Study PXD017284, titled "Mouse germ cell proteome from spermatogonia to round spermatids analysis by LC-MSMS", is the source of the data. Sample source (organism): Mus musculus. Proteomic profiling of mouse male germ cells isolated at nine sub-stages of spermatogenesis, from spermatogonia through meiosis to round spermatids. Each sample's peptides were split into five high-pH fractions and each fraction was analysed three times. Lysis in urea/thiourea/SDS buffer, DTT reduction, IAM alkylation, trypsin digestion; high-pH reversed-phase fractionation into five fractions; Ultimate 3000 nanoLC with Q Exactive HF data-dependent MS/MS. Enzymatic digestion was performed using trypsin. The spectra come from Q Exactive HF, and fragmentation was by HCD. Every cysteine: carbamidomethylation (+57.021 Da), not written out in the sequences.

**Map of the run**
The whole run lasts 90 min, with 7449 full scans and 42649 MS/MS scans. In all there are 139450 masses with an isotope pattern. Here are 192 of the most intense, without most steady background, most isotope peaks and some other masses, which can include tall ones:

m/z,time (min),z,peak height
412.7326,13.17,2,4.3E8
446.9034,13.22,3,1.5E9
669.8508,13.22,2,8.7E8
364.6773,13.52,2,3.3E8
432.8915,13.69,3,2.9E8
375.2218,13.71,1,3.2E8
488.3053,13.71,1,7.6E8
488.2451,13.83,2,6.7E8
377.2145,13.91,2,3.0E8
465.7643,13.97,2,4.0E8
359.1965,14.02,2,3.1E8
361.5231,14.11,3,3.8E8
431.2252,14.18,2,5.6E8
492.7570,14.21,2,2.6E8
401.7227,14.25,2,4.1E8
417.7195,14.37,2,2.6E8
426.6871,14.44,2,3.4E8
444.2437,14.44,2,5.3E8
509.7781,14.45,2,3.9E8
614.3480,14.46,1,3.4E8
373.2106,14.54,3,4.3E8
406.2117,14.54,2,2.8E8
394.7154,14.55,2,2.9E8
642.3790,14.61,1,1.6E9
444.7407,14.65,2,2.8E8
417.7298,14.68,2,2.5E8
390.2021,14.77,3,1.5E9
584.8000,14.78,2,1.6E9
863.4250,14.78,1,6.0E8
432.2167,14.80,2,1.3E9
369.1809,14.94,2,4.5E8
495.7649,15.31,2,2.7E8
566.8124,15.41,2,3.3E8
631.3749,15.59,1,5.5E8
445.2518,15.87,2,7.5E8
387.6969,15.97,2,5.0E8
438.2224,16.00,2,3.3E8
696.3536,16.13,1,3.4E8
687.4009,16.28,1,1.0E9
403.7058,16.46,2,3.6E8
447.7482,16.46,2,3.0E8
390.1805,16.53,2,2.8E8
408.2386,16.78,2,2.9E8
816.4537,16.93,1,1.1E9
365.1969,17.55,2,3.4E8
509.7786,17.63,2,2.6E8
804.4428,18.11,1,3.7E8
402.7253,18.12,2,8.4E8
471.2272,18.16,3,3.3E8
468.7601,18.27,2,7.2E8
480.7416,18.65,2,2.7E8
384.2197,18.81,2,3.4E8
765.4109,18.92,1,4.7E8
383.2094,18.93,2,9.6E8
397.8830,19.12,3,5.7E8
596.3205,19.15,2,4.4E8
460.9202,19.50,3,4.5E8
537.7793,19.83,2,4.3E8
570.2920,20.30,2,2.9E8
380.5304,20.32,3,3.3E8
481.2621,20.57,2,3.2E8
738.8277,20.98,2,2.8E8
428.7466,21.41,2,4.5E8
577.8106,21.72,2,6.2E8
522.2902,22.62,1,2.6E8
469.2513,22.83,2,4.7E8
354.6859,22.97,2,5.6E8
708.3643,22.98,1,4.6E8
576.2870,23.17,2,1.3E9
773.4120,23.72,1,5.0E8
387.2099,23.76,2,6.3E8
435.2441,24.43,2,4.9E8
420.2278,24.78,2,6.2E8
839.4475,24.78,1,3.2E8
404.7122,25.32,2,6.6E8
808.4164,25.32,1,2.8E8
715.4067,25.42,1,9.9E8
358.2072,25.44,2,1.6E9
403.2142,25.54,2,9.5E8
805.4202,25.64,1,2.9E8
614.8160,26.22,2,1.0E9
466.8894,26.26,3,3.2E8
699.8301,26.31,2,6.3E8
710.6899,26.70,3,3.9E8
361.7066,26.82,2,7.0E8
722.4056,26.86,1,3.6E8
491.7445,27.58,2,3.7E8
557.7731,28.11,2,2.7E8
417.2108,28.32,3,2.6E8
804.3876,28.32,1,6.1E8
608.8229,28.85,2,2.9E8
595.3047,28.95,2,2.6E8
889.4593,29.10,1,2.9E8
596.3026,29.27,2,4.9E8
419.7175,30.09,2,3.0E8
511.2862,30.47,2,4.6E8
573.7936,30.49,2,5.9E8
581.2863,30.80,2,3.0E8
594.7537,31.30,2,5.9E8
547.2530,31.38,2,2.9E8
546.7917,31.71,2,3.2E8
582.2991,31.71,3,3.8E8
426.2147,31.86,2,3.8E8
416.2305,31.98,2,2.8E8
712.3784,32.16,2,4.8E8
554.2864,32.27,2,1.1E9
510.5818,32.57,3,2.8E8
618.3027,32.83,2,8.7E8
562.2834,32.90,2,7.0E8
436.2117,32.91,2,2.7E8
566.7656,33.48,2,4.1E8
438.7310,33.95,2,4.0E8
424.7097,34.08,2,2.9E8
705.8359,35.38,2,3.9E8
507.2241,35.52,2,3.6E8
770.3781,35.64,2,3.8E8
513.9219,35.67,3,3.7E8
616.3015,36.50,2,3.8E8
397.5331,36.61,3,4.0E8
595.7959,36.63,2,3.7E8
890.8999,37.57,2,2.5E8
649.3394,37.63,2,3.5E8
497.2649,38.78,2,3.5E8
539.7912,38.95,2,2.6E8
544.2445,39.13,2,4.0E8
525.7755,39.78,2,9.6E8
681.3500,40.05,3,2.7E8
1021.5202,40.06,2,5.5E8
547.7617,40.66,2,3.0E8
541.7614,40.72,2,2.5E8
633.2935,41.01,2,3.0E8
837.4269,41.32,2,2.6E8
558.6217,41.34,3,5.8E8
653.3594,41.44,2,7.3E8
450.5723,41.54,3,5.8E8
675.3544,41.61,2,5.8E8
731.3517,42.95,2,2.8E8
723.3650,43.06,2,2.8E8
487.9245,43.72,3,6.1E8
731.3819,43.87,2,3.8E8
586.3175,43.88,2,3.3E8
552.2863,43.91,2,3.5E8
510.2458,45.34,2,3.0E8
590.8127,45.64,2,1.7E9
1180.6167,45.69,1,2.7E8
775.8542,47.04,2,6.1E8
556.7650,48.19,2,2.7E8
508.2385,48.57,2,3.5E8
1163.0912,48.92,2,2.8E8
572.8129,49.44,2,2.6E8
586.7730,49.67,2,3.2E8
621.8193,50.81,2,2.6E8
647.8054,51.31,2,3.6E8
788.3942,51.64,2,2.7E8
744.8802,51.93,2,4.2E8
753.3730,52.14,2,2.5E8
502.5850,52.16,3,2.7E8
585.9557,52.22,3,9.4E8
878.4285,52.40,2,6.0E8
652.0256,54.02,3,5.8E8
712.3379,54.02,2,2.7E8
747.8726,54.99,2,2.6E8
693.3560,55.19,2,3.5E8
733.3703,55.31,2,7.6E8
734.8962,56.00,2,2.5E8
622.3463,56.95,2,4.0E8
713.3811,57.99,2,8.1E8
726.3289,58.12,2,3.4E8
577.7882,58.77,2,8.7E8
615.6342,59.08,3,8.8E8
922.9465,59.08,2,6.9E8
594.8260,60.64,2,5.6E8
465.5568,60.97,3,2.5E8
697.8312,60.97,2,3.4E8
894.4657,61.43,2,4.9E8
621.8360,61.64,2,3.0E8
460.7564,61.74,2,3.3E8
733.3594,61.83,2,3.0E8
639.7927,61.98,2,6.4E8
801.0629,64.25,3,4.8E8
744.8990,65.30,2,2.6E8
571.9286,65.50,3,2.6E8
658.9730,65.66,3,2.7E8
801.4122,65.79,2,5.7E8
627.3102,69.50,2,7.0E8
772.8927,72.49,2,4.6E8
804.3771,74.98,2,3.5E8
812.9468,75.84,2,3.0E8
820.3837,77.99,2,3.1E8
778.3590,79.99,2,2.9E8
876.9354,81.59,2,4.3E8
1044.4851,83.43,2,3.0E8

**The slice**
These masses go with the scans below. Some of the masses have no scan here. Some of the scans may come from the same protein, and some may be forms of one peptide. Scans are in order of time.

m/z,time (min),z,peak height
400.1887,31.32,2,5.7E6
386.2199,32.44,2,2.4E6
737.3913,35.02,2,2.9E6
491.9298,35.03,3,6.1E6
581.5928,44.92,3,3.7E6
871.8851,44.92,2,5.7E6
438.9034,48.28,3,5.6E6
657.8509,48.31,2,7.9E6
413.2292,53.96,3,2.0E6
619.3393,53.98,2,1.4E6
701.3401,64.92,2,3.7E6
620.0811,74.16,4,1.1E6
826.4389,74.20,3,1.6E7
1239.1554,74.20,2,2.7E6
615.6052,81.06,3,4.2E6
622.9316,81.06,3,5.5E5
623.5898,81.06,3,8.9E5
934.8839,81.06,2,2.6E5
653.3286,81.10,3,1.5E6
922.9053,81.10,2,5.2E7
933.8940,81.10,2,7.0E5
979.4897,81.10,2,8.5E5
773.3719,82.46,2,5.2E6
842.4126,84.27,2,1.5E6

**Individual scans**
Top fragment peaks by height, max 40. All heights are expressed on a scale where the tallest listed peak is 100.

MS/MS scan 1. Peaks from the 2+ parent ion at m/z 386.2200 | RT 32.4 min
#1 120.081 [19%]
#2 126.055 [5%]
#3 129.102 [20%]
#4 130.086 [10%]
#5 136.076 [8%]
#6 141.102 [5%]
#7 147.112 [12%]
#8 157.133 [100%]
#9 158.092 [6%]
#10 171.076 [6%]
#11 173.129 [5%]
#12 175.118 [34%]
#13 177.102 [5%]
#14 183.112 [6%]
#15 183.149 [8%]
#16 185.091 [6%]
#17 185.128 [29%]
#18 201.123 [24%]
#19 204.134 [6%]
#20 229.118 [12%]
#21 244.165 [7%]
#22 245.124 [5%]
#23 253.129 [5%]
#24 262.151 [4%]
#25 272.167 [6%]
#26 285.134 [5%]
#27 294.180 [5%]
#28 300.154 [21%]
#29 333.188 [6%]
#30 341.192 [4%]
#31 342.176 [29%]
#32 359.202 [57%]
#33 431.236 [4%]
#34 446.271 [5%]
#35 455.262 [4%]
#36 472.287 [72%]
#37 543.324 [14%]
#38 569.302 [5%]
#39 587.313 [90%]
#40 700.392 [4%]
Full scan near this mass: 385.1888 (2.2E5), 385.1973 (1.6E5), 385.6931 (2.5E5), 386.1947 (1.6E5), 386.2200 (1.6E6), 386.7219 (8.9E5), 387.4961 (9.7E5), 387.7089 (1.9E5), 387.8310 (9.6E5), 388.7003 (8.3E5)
Annotated peaks: 175.12 = y(1), 262.15 = y(2), 359.20 = y(3), 472.29 = y(4), 587.31 = y(5), 700.39 = y(6), 185.13 = b(2), 300.15 = b(3), 158.09 = y(1)-17, 245.12 = y(2)-17, 341.19 = y(3)-18, 342.18 = y(3)-17, 455.26 = y(4)-17, 569.30 = y(5)-18, 157.13 = a(2), 185.09 = internal PS, 201.12 = internal LD-28, 229.12 = internal LD
Potential peptides: {"ALDLPSR": 0.99}

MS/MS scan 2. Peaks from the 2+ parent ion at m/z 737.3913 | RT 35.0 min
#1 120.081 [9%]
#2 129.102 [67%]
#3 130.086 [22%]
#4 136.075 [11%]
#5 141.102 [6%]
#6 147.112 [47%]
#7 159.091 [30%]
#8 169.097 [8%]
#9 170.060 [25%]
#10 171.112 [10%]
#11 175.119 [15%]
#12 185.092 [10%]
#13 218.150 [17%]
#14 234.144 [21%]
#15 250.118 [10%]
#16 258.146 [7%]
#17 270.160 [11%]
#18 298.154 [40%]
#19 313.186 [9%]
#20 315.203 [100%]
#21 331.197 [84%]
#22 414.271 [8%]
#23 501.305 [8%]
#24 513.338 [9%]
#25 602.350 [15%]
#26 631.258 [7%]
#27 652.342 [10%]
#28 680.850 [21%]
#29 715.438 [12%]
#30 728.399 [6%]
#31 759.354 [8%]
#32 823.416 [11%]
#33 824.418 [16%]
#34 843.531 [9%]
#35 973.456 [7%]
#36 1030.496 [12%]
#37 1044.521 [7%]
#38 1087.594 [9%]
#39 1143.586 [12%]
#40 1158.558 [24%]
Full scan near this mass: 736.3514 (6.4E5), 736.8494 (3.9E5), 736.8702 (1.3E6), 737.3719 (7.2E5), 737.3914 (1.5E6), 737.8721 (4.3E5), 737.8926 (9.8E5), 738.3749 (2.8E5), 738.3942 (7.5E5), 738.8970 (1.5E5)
Annotated peaks: 147.11 = y(1), 234.14 = y(2), 331.20 = y(3), 501.31 = y(5), 602.35 = y(6), 715.44 = y(7), 843.53 = y(8), 1087.59 = y(10), 652.34 = y(12)(2+), 680.85 = y(13)(2+), 171.11 = b(2), 258.15 = b(3), 631.26 = b(6), 759.35 = b(7), 1030.50 = b(10), 1143.59 = b(11), 129.10 = y(1)-18, 130.09 = y(1)-17, 313.19 = y(3)-18, 728.40 = p-18(2+), 185.09 = internal PS
Potential peptides: {"IGSEDEKLTGLPSK": 0.99}
Probably co-isolated: WKNSDEADLVPAK, 2+, precursor 736.87. Ions: 218.15 = y(2), 315.20 = y(3), 414.27 = y(4), 1044.52 = y(10), 1158.56 = y(11)

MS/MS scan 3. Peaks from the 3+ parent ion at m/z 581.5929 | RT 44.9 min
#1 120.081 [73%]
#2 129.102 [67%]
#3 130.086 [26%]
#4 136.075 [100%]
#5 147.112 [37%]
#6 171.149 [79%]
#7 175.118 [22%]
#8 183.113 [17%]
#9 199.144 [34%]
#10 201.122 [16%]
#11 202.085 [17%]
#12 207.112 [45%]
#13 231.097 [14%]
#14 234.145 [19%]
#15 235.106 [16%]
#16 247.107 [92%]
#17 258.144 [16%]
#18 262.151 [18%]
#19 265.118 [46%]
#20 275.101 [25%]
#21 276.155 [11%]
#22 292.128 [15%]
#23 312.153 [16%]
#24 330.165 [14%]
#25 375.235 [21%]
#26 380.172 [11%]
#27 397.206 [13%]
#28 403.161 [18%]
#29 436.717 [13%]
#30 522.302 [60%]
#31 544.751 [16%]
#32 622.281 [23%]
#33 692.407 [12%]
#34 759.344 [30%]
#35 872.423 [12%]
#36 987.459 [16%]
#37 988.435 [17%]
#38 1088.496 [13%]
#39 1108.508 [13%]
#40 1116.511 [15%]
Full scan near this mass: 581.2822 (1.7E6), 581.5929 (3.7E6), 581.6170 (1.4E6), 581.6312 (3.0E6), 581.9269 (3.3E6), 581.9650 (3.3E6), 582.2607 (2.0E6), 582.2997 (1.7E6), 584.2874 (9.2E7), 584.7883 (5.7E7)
Annotated peaks: 147.11 = y(1), 276.16 = y(2), 622.28 = y(5), 759.34 = y(6), 380.17 = y(6)(2+), 872.42 = y(7), 436.72 = y(7)(2+), 987.46 = y(8), 1088.50 = y(9), 544.75 = y(9)(2+), 129.10 = y(1)-18, 130.09 = y(1)-17, 258.14 = y(2)-18, 275.10 = b(2)-18, 403.16 = b(3)-18, 265.12 = a(2), 207.11 = internal SF-28, 235.11 = internal SF, 292.13 = internal YQ, 312.15 = internal TDL-18, 330.17 = internal TDL, 120.08 = imm. F, 136.08 = imm. Y
Potential peptides: {"EYQSFTDLHNTMEK": 0.99}

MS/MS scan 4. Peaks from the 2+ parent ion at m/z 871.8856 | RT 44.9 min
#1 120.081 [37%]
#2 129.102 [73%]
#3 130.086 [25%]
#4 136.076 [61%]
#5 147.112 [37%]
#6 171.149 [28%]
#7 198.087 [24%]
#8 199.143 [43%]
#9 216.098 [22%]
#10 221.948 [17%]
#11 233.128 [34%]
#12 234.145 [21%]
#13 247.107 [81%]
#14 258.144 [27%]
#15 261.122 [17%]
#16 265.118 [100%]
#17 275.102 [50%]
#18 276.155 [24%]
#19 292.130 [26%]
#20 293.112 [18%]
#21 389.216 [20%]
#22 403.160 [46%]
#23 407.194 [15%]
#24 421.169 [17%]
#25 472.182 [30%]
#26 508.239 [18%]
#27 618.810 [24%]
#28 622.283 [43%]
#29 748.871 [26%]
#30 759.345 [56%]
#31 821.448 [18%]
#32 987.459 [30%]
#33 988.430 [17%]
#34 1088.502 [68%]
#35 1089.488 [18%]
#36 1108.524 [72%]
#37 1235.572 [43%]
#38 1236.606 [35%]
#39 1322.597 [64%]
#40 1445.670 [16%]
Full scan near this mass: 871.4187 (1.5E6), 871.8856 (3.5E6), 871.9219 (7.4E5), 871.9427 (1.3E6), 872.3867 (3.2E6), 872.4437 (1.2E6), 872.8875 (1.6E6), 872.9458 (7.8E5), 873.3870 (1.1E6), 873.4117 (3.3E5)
Same neutral mass as scan 3, in a different charge state and at about the same time. The peaks in common include that scan's y(1), y(2), y(5), y(6), y(8) and y(9).
Annotated peaks: 147.11 = y(1), 276.16 = y(2), 407.19 = y(3), 508.24 = y(4), 622.28 = y(5), 759.35 = y(6), 987.46 = y(8), 1088.50 = y(9), 1235.57 = y(10), 1322.60 = y(11), 293.11 = b(2), 421.17 = b(3), 129.10 = y(1)-18, 130.09 = y(1)-17, 258.14 = y(2)-18, 275.10 = b(2)-18, 403.16 = b(3)-18, 265.12 = a(2), 198.09 = internal QS-18, 216.10 = internal QS, 292.13 = internal YQ, 120.08 = imm. F, 136.08 = imm. Y
Potential peptides: {"EYQSFTDLHNTMEK": 0.99}

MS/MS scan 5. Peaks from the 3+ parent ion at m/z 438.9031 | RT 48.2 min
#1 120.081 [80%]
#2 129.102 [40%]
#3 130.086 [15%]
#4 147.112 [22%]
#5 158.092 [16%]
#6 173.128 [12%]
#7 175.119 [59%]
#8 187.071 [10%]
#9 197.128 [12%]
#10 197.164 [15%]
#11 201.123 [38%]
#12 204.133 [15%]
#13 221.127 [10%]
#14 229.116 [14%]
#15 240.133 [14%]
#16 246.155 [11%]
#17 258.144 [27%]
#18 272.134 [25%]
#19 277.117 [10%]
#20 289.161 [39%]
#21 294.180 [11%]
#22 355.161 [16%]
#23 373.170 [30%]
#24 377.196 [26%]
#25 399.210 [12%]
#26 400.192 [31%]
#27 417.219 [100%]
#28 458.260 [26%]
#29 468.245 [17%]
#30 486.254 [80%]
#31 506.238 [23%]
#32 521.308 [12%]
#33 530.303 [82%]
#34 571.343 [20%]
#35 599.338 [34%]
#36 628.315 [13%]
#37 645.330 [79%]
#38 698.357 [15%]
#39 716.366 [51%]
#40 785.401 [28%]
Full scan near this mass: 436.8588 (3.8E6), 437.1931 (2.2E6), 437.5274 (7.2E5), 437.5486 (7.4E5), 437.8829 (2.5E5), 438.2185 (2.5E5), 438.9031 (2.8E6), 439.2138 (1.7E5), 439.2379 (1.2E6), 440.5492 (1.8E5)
Annotated peaks: 175.12 = y(1), 289.16 = y(2), 417.22 = y(3), 530.30 = y(4), 645.33 = y(5), 716.37 = y(6), 258.14 = b(2), 373.17 = b(3), 486.25 = b(4), 599.34 = b(5), 785.40 = b(7), 158.09 = y(1)-17, 272.13 = y(2)-17, 399.21 = y(3)-18, 400.19 = y(3)-17, 698.36 = y(6)-18, 240.13 = b(2)-18, 355.16 = b(3)-18, 468.25 = b(4)-18, 458.26 = a(4), 571.34 = a(5), 187.07 = internal AD, 201.12 = internal DI-28, 229.12 = internal DI
Potential peptides: {"KEDILADLQNR": 0.99}

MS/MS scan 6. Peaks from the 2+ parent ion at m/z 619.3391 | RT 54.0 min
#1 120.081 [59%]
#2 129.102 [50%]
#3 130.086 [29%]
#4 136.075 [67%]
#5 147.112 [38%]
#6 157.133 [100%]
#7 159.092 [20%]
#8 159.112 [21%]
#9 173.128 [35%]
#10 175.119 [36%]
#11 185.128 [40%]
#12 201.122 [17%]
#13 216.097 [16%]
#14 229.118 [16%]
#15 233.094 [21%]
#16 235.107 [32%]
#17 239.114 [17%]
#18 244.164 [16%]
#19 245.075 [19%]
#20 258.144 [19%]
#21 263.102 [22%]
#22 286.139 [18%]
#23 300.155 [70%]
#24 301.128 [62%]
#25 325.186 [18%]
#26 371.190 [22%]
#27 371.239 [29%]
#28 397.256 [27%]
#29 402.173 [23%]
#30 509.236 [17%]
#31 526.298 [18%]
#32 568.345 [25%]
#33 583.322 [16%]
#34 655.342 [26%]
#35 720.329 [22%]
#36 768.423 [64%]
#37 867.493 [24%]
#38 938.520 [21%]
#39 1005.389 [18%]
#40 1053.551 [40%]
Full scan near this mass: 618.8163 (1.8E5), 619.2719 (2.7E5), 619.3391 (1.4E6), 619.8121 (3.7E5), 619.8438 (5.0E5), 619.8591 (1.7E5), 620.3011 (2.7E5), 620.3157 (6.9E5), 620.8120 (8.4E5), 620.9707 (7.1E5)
Annotated peaks: 147.11 = y(1), 397.26 = y(3), 526.30 = y(4), 655.34 = y(5), 768.42 = y(6), 867.49 = y(7), 938.52 = y(8), 1053.55 = y(9), 185.13 = b(2), 300.16 = b(3), 371.19 = b(4), 129.10 = y(1)-18, 130.09 = y(1)-17, 157.13 = a(2), 201.12 = internal LD-28, 229.12 = internal LD, 286.14 = internal DAV, 509.24 = internal LEEH
Potential peptides: {"ALDAVLEEHLK": 0.99}

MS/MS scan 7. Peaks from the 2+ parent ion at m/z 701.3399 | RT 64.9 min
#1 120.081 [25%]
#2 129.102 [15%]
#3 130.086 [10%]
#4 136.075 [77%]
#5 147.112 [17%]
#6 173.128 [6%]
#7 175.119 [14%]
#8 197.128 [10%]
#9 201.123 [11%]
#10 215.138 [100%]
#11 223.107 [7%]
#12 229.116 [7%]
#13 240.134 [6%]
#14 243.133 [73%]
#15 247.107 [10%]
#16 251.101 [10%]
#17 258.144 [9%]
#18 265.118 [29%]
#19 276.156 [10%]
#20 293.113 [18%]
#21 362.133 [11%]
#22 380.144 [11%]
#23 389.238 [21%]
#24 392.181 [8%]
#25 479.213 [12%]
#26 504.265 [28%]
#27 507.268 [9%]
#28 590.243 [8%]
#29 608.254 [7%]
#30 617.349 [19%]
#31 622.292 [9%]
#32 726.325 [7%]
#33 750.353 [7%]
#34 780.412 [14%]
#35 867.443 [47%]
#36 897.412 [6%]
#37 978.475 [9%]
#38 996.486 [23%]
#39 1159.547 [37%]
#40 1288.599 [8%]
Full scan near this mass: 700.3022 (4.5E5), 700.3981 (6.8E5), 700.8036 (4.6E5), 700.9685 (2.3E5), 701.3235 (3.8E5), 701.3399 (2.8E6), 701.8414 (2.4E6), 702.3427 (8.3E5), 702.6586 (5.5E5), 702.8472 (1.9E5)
Annotated peaks: 147.11 = y(1), 276.16 = y(2), 389.24 = y(3), 504.27 = y(4), 617.35 = y(5), 780.41 = y(6), 867.44 = y(7), 996.49 = y(8), 1159.55 = y(9), 1288.60 = y(10), 243.13 = b(2), 129.10 = y(1)-18, 130.09 = y(1)-17, 258.14 = y(2)-18, 978.48 = y(8)-18, 215.14 = a(2), 201.12 = internal LD-28, 223.11 = internal SY-28, 229.12 = internal LD, 251.10 = internal SY, 265.12 = internal EY-28, 293.11 = internal EY, 362.13 = internal YES-18, 380.14 = internal YES, 392.18 = internal YLD, 479.21 = internal SYLD, 136.08 = imm. Y
Potential peptides: {"LEYESYLDLEK": 0.99}

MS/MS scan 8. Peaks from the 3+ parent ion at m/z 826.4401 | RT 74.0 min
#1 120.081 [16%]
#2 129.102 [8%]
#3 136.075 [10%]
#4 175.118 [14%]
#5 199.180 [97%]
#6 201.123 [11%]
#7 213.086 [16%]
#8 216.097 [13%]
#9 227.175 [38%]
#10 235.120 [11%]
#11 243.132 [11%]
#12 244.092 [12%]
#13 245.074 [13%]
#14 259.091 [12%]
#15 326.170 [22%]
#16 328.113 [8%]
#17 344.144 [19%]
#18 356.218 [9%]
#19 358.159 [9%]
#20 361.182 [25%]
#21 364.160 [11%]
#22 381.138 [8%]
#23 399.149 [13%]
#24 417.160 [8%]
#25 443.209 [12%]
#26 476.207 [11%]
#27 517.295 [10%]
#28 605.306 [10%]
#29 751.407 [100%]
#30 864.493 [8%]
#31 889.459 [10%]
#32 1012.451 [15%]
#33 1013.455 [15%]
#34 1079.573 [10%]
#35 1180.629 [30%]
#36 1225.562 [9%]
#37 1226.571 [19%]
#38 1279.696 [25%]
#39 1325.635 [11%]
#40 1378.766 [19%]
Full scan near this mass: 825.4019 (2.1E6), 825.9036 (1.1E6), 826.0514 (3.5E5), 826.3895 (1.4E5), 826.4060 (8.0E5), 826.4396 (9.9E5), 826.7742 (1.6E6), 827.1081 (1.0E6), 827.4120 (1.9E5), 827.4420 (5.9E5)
Annotated peaks: 517.30 = y(4), 751.41 = y(6), 864.49 = y(7), 1079.57 = y(9), 1180.63 = y(10), 1279.70 = y(11), 1378.77 = y(12), 227.18 = b(2), 356.22 = b(3), 129.10 = y(1)-18, 199.18 = a(2), 201.12 = internal VT, 216.10 = internal TN, 235.12 = internal PH, 243.13 = internal IE, 245.07 = internal DE, 259.09 = internal EE, 344.14 = internal DEV, 358.16 = internal IDE, 364.16 = internal PHE, 417.16 = internal EESA, 443.21 = internal DEVV, 605.31 = internal PHEIQ
Potential peptides: {"LIEESAIDEVVVTNTIPHEIQK": 0.90}

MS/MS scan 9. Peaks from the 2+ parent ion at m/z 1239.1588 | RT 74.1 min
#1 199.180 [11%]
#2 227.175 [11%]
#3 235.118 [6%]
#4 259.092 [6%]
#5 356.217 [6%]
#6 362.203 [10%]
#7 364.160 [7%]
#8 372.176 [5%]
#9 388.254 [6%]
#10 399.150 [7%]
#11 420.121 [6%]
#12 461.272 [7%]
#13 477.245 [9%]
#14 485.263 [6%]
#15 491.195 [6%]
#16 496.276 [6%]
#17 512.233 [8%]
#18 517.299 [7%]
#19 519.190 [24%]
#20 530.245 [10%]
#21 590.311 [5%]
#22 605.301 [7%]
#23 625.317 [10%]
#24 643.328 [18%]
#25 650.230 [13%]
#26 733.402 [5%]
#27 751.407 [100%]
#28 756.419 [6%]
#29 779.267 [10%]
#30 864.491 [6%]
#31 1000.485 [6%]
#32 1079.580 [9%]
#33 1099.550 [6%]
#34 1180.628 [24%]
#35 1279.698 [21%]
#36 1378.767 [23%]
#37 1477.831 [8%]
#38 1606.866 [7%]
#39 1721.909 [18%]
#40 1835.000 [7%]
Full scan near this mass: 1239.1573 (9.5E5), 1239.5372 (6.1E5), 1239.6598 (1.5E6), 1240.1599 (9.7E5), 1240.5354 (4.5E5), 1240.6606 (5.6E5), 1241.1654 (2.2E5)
Same neutral mass as scan 8, in a different charge state and at about the same time. Shared peaks include scan 8's b(3), y(4), y(6), y(7), y(9), y(10), y(11) and y(12).
Annotated peaks: 388.25 = y(3), 517.30 = y(4), 751.41 = y(6), 864.49 = y(7), 1079.58 = y(9), 1180.63 = y(10), 1279.70 = y(11), 1378.77 = y(12), 1477.83 = y(13), 1606.87 = y(14), 1721.91 = y(15), 1835.00 = y(16), 227.18 = b(2), 356.22 = b(3), 485.26 = b(4), 643.33 = b(6), 756.42 = b(7), 1000.49 = b(9), 1099.55 = b(10), 733.40 = y(6)-18, 625.32 = b(6)-18, 199.18 = a(2), 235.12 = internal PH, 259.09 = internal EE, 364.16 = internal PHE, 372.18 = internal IEE, 477.25 = internal IPHE, 605.30 = internal PHEIQ
Potential peptides: {"LIEESAIDEVVVTNTIPHEIQK": 0.99}

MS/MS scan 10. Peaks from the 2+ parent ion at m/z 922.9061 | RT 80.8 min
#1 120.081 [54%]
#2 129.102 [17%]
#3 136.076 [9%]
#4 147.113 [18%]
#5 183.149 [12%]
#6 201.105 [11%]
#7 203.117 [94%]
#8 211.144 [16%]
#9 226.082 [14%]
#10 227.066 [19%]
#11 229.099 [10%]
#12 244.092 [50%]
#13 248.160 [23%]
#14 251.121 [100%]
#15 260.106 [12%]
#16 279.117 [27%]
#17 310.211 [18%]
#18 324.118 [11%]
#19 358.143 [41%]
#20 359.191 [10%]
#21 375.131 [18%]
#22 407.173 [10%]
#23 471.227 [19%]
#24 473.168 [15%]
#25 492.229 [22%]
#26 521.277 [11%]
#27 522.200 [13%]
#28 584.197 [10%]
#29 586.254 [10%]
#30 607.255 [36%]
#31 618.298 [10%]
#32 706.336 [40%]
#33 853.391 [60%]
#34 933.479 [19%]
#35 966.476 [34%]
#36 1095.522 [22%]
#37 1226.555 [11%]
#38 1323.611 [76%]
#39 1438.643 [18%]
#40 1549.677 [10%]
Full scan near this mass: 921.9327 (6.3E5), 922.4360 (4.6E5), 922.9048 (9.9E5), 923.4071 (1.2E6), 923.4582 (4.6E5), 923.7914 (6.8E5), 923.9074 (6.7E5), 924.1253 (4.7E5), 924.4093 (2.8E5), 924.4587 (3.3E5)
Annotated peaks: 147.11 = y(1), 248.16 = y(2), 492.23 = y(4), 607.26 = y(5), 853.39 = y(7), 966.48 = y(8), 1095.52 = y(9), 1226.56 = y(10), 1323.61 = y(11), 1438.64 = y(12), 279.12 = b(2), 407.17 = b(3), 522.20 = b(4), 129.10 = y(1)-18, 359.19 = y(3)-18, 1549.68 = y(13)-17, 251.12 = a(2), 201.11 = internal PM-28, 229.10 = internal PM, 244.09 = internal QD, 260.11 = internal MQ, 358.14 = internal PME, 375.13 = internal MQD, 471.23 = internal PMEI, 473.17 = internal DPME, 618.30 = internal PMEIF, 120.08 = imm. F
Potential peptides: {"FMQDPMEIFVDDETK": 0.99}

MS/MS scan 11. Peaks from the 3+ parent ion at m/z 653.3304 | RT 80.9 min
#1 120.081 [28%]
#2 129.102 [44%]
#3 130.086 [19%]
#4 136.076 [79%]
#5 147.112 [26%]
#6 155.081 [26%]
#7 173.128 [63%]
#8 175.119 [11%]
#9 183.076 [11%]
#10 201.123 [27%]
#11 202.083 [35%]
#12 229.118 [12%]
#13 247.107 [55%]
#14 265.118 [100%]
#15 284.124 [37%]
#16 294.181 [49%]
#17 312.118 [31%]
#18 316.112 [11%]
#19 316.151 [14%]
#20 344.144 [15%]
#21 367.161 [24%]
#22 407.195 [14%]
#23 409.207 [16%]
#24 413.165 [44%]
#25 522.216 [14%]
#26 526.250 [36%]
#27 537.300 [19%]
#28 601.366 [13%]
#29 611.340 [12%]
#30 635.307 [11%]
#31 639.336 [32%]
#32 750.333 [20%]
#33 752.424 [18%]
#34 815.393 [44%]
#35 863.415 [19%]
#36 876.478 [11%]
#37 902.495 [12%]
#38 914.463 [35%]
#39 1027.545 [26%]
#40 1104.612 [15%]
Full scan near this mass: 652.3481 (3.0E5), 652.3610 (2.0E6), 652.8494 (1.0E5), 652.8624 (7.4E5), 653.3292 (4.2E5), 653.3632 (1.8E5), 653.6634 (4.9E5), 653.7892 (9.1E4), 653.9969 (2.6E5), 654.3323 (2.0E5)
Annotated peaks: 147.11 = y(1), 294.18 = y(2), 409.21 = y(3), 537.30 = y(4), 815.39 = y(6), 914.46 = y(7), 1027.55 = y(8), 129.10 = y(1)-18, 130.09 = y(1)-17, 635.31 = y(5)-17, 265.12 = a(2), 284.12 = internal PGE, 316.11 = internal GEE, 407.20 = internal YDK, 413.17 = internal PGEE, 522.22 = internal YDKD, 526.25 = internal PGEEL, 639.34 = internal PGEELL, 120.08 = imm. F, 136.08 = imm. Y
Potential peptides: {"EYPGEELLLVYDKDFK": 0.90}

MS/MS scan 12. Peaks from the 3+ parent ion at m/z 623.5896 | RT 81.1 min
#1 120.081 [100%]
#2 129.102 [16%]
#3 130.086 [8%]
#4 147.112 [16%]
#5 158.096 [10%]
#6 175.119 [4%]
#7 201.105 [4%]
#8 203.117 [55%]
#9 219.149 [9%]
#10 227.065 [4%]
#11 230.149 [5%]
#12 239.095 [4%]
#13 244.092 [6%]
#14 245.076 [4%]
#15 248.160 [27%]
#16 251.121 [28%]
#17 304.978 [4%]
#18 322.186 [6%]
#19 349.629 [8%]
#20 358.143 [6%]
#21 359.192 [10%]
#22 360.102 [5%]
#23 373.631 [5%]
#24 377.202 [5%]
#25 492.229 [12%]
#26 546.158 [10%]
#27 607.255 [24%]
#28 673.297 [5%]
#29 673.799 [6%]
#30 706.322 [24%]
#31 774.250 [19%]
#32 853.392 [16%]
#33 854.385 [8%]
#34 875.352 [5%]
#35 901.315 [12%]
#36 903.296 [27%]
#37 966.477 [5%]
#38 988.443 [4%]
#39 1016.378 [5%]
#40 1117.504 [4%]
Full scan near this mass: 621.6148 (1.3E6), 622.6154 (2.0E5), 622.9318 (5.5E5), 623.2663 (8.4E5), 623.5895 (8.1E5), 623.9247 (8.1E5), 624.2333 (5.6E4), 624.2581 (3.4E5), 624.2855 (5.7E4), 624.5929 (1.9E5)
Compared with scan 10, this peptide measures about 23.95 Da heavier. Shared peaks include that scan's y(1), y(2), y(4), y(5), y(7) and y(8). Shifted by that mass: that scan's b(4) to 546.16.
Annotated peaks: 147.11 = y(1), 248.16 = y(2), 377.20 = y(3), 492.23 = y(4), 607.26 = y(5), 706.32 = y(6), 853.39 = y(7), 966.48 = y(8), 546.16 = b(4), 774.25 = b(6), 903.30 = b(7), 1016.38 = b(8), 129.10 = y(1)-18, 130.09 = y(1)-17, 230.15 = y(2)-18, 359.19 = y(3)-18, 251.12 = a(2), 227.07 = internal DE-18, 245.08 = internal DE, 358.14 = internal PME, 360.10 = internal DDE, 120.08 = imm. F
Potential peptides: {"FMQDPMEIFVDDETK with an aluminium ion in place of three protons (+23.958 Da) (unlocalised)": 0.90}

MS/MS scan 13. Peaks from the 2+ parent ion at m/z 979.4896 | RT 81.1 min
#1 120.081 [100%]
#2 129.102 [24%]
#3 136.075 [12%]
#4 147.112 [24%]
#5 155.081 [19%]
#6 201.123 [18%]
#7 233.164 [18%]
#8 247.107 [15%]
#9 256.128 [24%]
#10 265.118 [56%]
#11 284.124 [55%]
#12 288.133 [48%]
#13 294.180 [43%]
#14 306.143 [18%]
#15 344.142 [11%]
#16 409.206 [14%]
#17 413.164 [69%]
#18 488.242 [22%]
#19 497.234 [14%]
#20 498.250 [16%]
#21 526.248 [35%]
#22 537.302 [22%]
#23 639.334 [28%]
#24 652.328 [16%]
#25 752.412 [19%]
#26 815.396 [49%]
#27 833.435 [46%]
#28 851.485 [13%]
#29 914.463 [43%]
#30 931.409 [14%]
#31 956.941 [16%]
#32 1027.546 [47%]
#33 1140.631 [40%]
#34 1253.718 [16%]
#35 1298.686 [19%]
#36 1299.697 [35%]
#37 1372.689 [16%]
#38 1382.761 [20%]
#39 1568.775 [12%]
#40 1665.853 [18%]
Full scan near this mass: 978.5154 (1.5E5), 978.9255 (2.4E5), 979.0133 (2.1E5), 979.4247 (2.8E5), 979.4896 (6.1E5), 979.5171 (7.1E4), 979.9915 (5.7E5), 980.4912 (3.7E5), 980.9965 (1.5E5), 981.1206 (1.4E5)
The same neutral mass as scan 11, in a different charge state and at about the same time. Recurring here: scan 11's y(1), y(2), y(3), y(4), y(6), y(7) and y(8).
Annotated peaks: 147.11 = y(1), 294.18 = y(2), 409.21 = y(3), 537.30 = y(4), 652.33 = y(5), 815.40 = y(6), 914.46 = y(7), 1027.55 = y(8), 1140.63 = y(9), 1253.72 = y(10), 1382.76 = y(11), 1665.85 = y(14), 833.44 = y(14)(2+), 129.10 = y(1)-18, 265.12 = a(2), 155.08 = internal PG, 284.12 = internal PGE, 413.16 = internal PGEE, 526.25 = internal PGEEL, 639.33 = internal PGEELL, 120.08 = imm. F, 136.08 = imm. Y
Potential peptides: {"EYPGEELLLVYDKDFK": 0.99}

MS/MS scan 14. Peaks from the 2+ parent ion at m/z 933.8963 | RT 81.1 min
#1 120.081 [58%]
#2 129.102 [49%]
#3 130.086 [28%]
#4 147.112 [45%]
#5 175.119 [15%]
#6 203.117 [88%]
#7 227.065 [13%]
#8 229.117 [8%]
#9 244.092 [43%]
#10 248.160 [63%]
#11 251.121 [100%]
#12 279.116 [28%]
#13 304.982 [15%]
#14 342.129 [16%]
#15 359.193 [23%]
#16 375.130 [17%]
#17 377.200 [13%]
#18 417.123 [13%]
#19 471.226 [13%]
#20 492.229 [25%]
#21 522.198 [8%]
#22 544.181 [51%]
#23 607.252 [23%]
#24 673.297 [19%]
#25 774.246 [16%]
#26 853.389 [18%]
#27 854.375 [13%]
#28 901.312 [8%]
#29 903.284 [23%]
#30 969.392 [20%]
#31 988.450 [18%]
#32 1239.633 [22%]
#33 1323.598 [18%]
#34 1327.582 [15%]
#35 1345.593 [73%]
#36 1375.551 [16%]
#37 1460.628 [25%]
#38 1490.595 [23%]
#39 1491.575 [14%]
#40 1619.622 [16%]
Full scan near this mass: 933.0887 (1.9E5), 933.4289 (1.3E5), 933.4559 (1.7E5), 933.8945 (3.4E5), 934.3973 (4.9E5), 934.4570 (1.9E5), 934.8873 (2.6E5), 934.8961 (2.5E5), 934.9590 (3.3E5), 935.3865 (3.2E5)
Compared with scan 10, this peptide measures about 21.98 Da heavier. Shared peaks include scan 10's b(2), y(1), y(2), y(4), y(5), y(7) and y(11). Moved by the same mass: that scan's b(4) to 544.18, y(12) to 1460.63.
Annotated peaks: 147.11 = y(1), 248.16 = y(2), 377.20 = y(3), 492.23 = y(4), 607.25 = y(5), 853.39 = y(7), 1323.60 = y(11), 1460.63 = y(12), 279.12 = b(2), 544.18 = b(4), 901.31 = b(7), 1375.55 = b(11), 1490.60 = b(12), 1619.62 = b(13), 129.10 = y(1)-18, 130.09 = y(1)-17, 359.19 = y(3)-18, 251.12 = a(2), 471.23 = internal PMEI, 120.08 = imm. F
Potential peptides: {"FMQDPMEIFVDDETK, carrying a sodium ion in place of a proton (+21.982 Da) at an undetermined site": 0.90}

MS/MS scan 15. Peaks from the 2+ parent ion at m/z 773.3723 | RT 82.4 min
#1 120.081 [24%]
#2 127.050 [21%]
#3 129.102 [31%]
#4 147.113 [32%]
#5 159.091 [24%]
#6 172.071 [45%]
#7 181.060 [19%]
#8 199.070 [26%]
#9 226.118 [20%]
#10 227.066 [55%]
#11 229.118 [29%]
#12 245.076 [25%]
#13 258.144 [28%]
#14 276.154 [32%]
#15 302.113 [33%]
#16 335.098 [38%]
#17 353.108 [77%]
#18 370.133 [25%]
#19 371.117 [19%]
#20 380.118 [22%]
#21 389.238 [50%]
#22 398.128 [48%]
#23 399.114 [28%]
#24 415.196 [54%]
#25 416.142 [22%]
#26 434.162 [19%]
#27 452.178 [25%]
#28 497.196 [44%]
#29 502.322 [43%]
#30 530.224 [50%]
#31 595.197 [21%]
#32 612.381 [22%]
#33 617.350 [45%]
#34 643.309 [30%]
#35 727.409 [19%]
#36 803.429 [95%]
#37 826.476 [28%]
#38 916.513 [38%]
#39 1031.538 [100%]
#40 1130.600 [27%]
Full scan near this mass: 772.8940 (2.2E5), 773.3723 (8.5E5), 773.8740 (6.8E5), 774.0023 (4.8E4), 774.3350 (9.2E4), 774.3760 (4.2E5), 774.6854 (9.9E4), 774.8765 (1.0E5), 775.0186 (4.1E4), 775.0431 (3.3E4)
Annotated peaks: 147.11 = y(1), 276.15 = y(2), 389.24 = y(3), 502.32 = y(4), 617.35 = y(5), 803.43 = y(6), 916.51 = y(7), 1031.54 = y(8), 1130.60 = y(9), 245.08 = b(2), 416.14 = b(4), 129.10 = y(1)-18, 258.14 = y(2)-18, 227.07 = b(2)-18, 398.13 = b(4)-18, 399.11 = b(4)-17, 497.20 = b(5)-18, 172.07 = internal GN, 229.12 = internal DI, 302.11 = internal WD, 415.20 = internal DIW, 530.22 = internal DIWD, 159.09 = imm. W
Potential peptides: {"EDGNVDIWDLLEK": 0.99}

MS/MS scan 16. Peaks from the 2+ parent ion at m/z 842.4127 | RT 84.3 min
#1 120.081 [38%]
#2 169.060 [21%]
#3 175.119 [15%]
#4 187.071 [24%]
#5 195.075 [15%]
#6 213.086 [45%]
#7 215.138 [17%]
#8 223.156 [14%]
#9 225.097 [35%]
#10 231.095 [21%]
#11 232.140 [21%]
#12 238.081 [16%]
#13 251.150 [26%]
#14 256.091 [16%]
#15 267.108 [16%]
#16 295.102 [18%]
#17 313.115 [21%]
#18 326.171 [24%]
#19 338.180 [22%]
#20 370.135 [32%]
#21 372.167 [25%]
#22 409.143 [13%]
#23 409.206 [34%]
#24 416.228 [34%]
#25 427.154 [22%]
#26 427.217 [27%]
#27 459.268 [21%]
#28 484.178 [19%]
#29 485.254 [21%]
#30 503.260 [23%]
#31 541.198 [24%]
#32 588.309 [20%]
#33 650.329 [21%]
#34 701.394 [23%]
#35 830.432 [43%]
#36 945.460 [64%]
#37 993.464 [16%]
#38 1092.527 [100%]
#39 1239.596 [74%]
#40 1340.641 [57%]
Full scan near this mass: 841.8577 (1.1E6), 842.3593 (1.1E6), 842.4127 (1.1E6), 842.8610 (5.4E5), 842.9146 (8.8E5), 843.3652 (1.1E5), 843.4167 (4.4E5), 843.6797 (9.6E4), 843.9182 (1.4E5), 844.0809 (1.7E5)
Annotated peaks: 175.12 = y(1), 232.14 = y(2), 459.27 = y(4), 588.31 = y(5), 701.39 = y(6), 830.43 = y(7), 945.46 = y(8), 1092.53 = y(9), 1239.60 = y(10), 1340.64 = y(11), 231.10 = b(2), 213.09 = b(2)-18, 326.17 = b(3)-18, 427.22 = b(4)-18, 215.14 = internal TL, 120.08 = imm. F
Potential peptides: {"ETLTFFDELENIGR": 0.99}

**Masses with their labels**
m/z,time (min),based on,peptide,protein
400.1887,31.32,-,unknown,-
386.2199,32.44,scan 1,ALDLPSR,Trim69
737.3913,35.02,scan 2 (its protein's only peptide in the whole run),IGSEDEKLTGLPSK,Ptpn2 (rests on one peptide)
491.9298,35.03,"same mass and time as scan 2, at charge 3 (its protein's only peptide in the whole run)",IGSEDEKLTGLPSK,Ptpn2 (rests on one peptide)
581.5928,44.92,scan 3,EYQSFTDLHNTMEK,Dnai3
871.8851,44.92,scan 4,EYQSFTDLHNTMEK,Dnai3
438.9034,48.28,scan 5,KEDILADLQNR,Dnai3
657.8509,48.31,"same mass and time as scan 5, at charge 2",KEDILADLQNR,Dnai3
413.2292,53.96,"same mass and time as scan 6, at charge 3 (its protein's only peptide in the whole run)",ALDAVLEEHLK,Heatr1 (rests on one peptide)
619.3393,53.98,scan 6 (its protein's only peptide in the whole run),ALDAVLEEHLK,Heatr1 (rests on one peptide)
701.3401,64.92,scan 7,LEYESYLDLEK,Dnai3
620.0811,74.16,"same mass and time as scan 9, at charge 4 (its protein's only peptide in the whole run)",LIEESAIDEVVVTNTIPHEIQK,Prpsap2 (rests on one peptide)
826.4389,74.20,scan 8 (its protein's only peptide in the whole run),LIEESAIDEVVVTNTIPHEIQK,Prpsap2 (rests on one peptide)
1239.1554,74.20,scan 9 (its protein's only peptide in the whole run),LIEESAIDEVVVTNTIPHEIQK,Prpsap2 (rests on one peptide)
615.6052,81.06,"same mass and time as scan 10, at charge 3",FMQDPMEIFVDDETK,Ddx39b
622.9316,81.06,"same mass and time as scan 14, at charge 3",FMQDPMEIFVDDETK with a sodium ion in place of a proton (+21.982 Da); the site is not settled,Ddx39b
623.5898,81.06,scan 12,FMQDPMEIFVDDETK with an aluminium ion in place of three protons (+23.958 Da); the site is not settled,Ddx39b
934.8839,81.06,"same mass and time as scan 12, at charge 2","FMQDPMEIFVDDETK plus an aluminium ion in place of three protons (+23.958 Da), site not determined",Ddx39b
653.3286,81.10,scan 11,EYPGEELLLVYDKDFK,Dnai3
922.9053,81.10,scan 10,FMQDPMEIFVDDETK,Ddx39b
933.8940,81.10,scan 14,FMQDPMEIFVDDETK + a sodium ion in place of a proton (+21.982 Da) (site open),Ddx39b
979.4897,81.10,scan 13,EYPGEELLLVYDKDFK,Dnai3
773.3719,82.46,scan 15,EDGNVDIWDLLEK,Dnai3
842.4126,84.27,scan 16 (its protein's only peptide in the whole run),ETLTFFDELENIGR,Mis12 (rests on one peptide)

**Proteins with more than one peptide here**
- Scans 3, 4, 5, 7, 11, 13 and 15: 5 peptides of Dynein axonemal intermediate chain 3 (Dnai3, B2RY71). These scans cover residues 74-84, 99-114, 327-340, 768-780 and 892-902 of its 923 residues.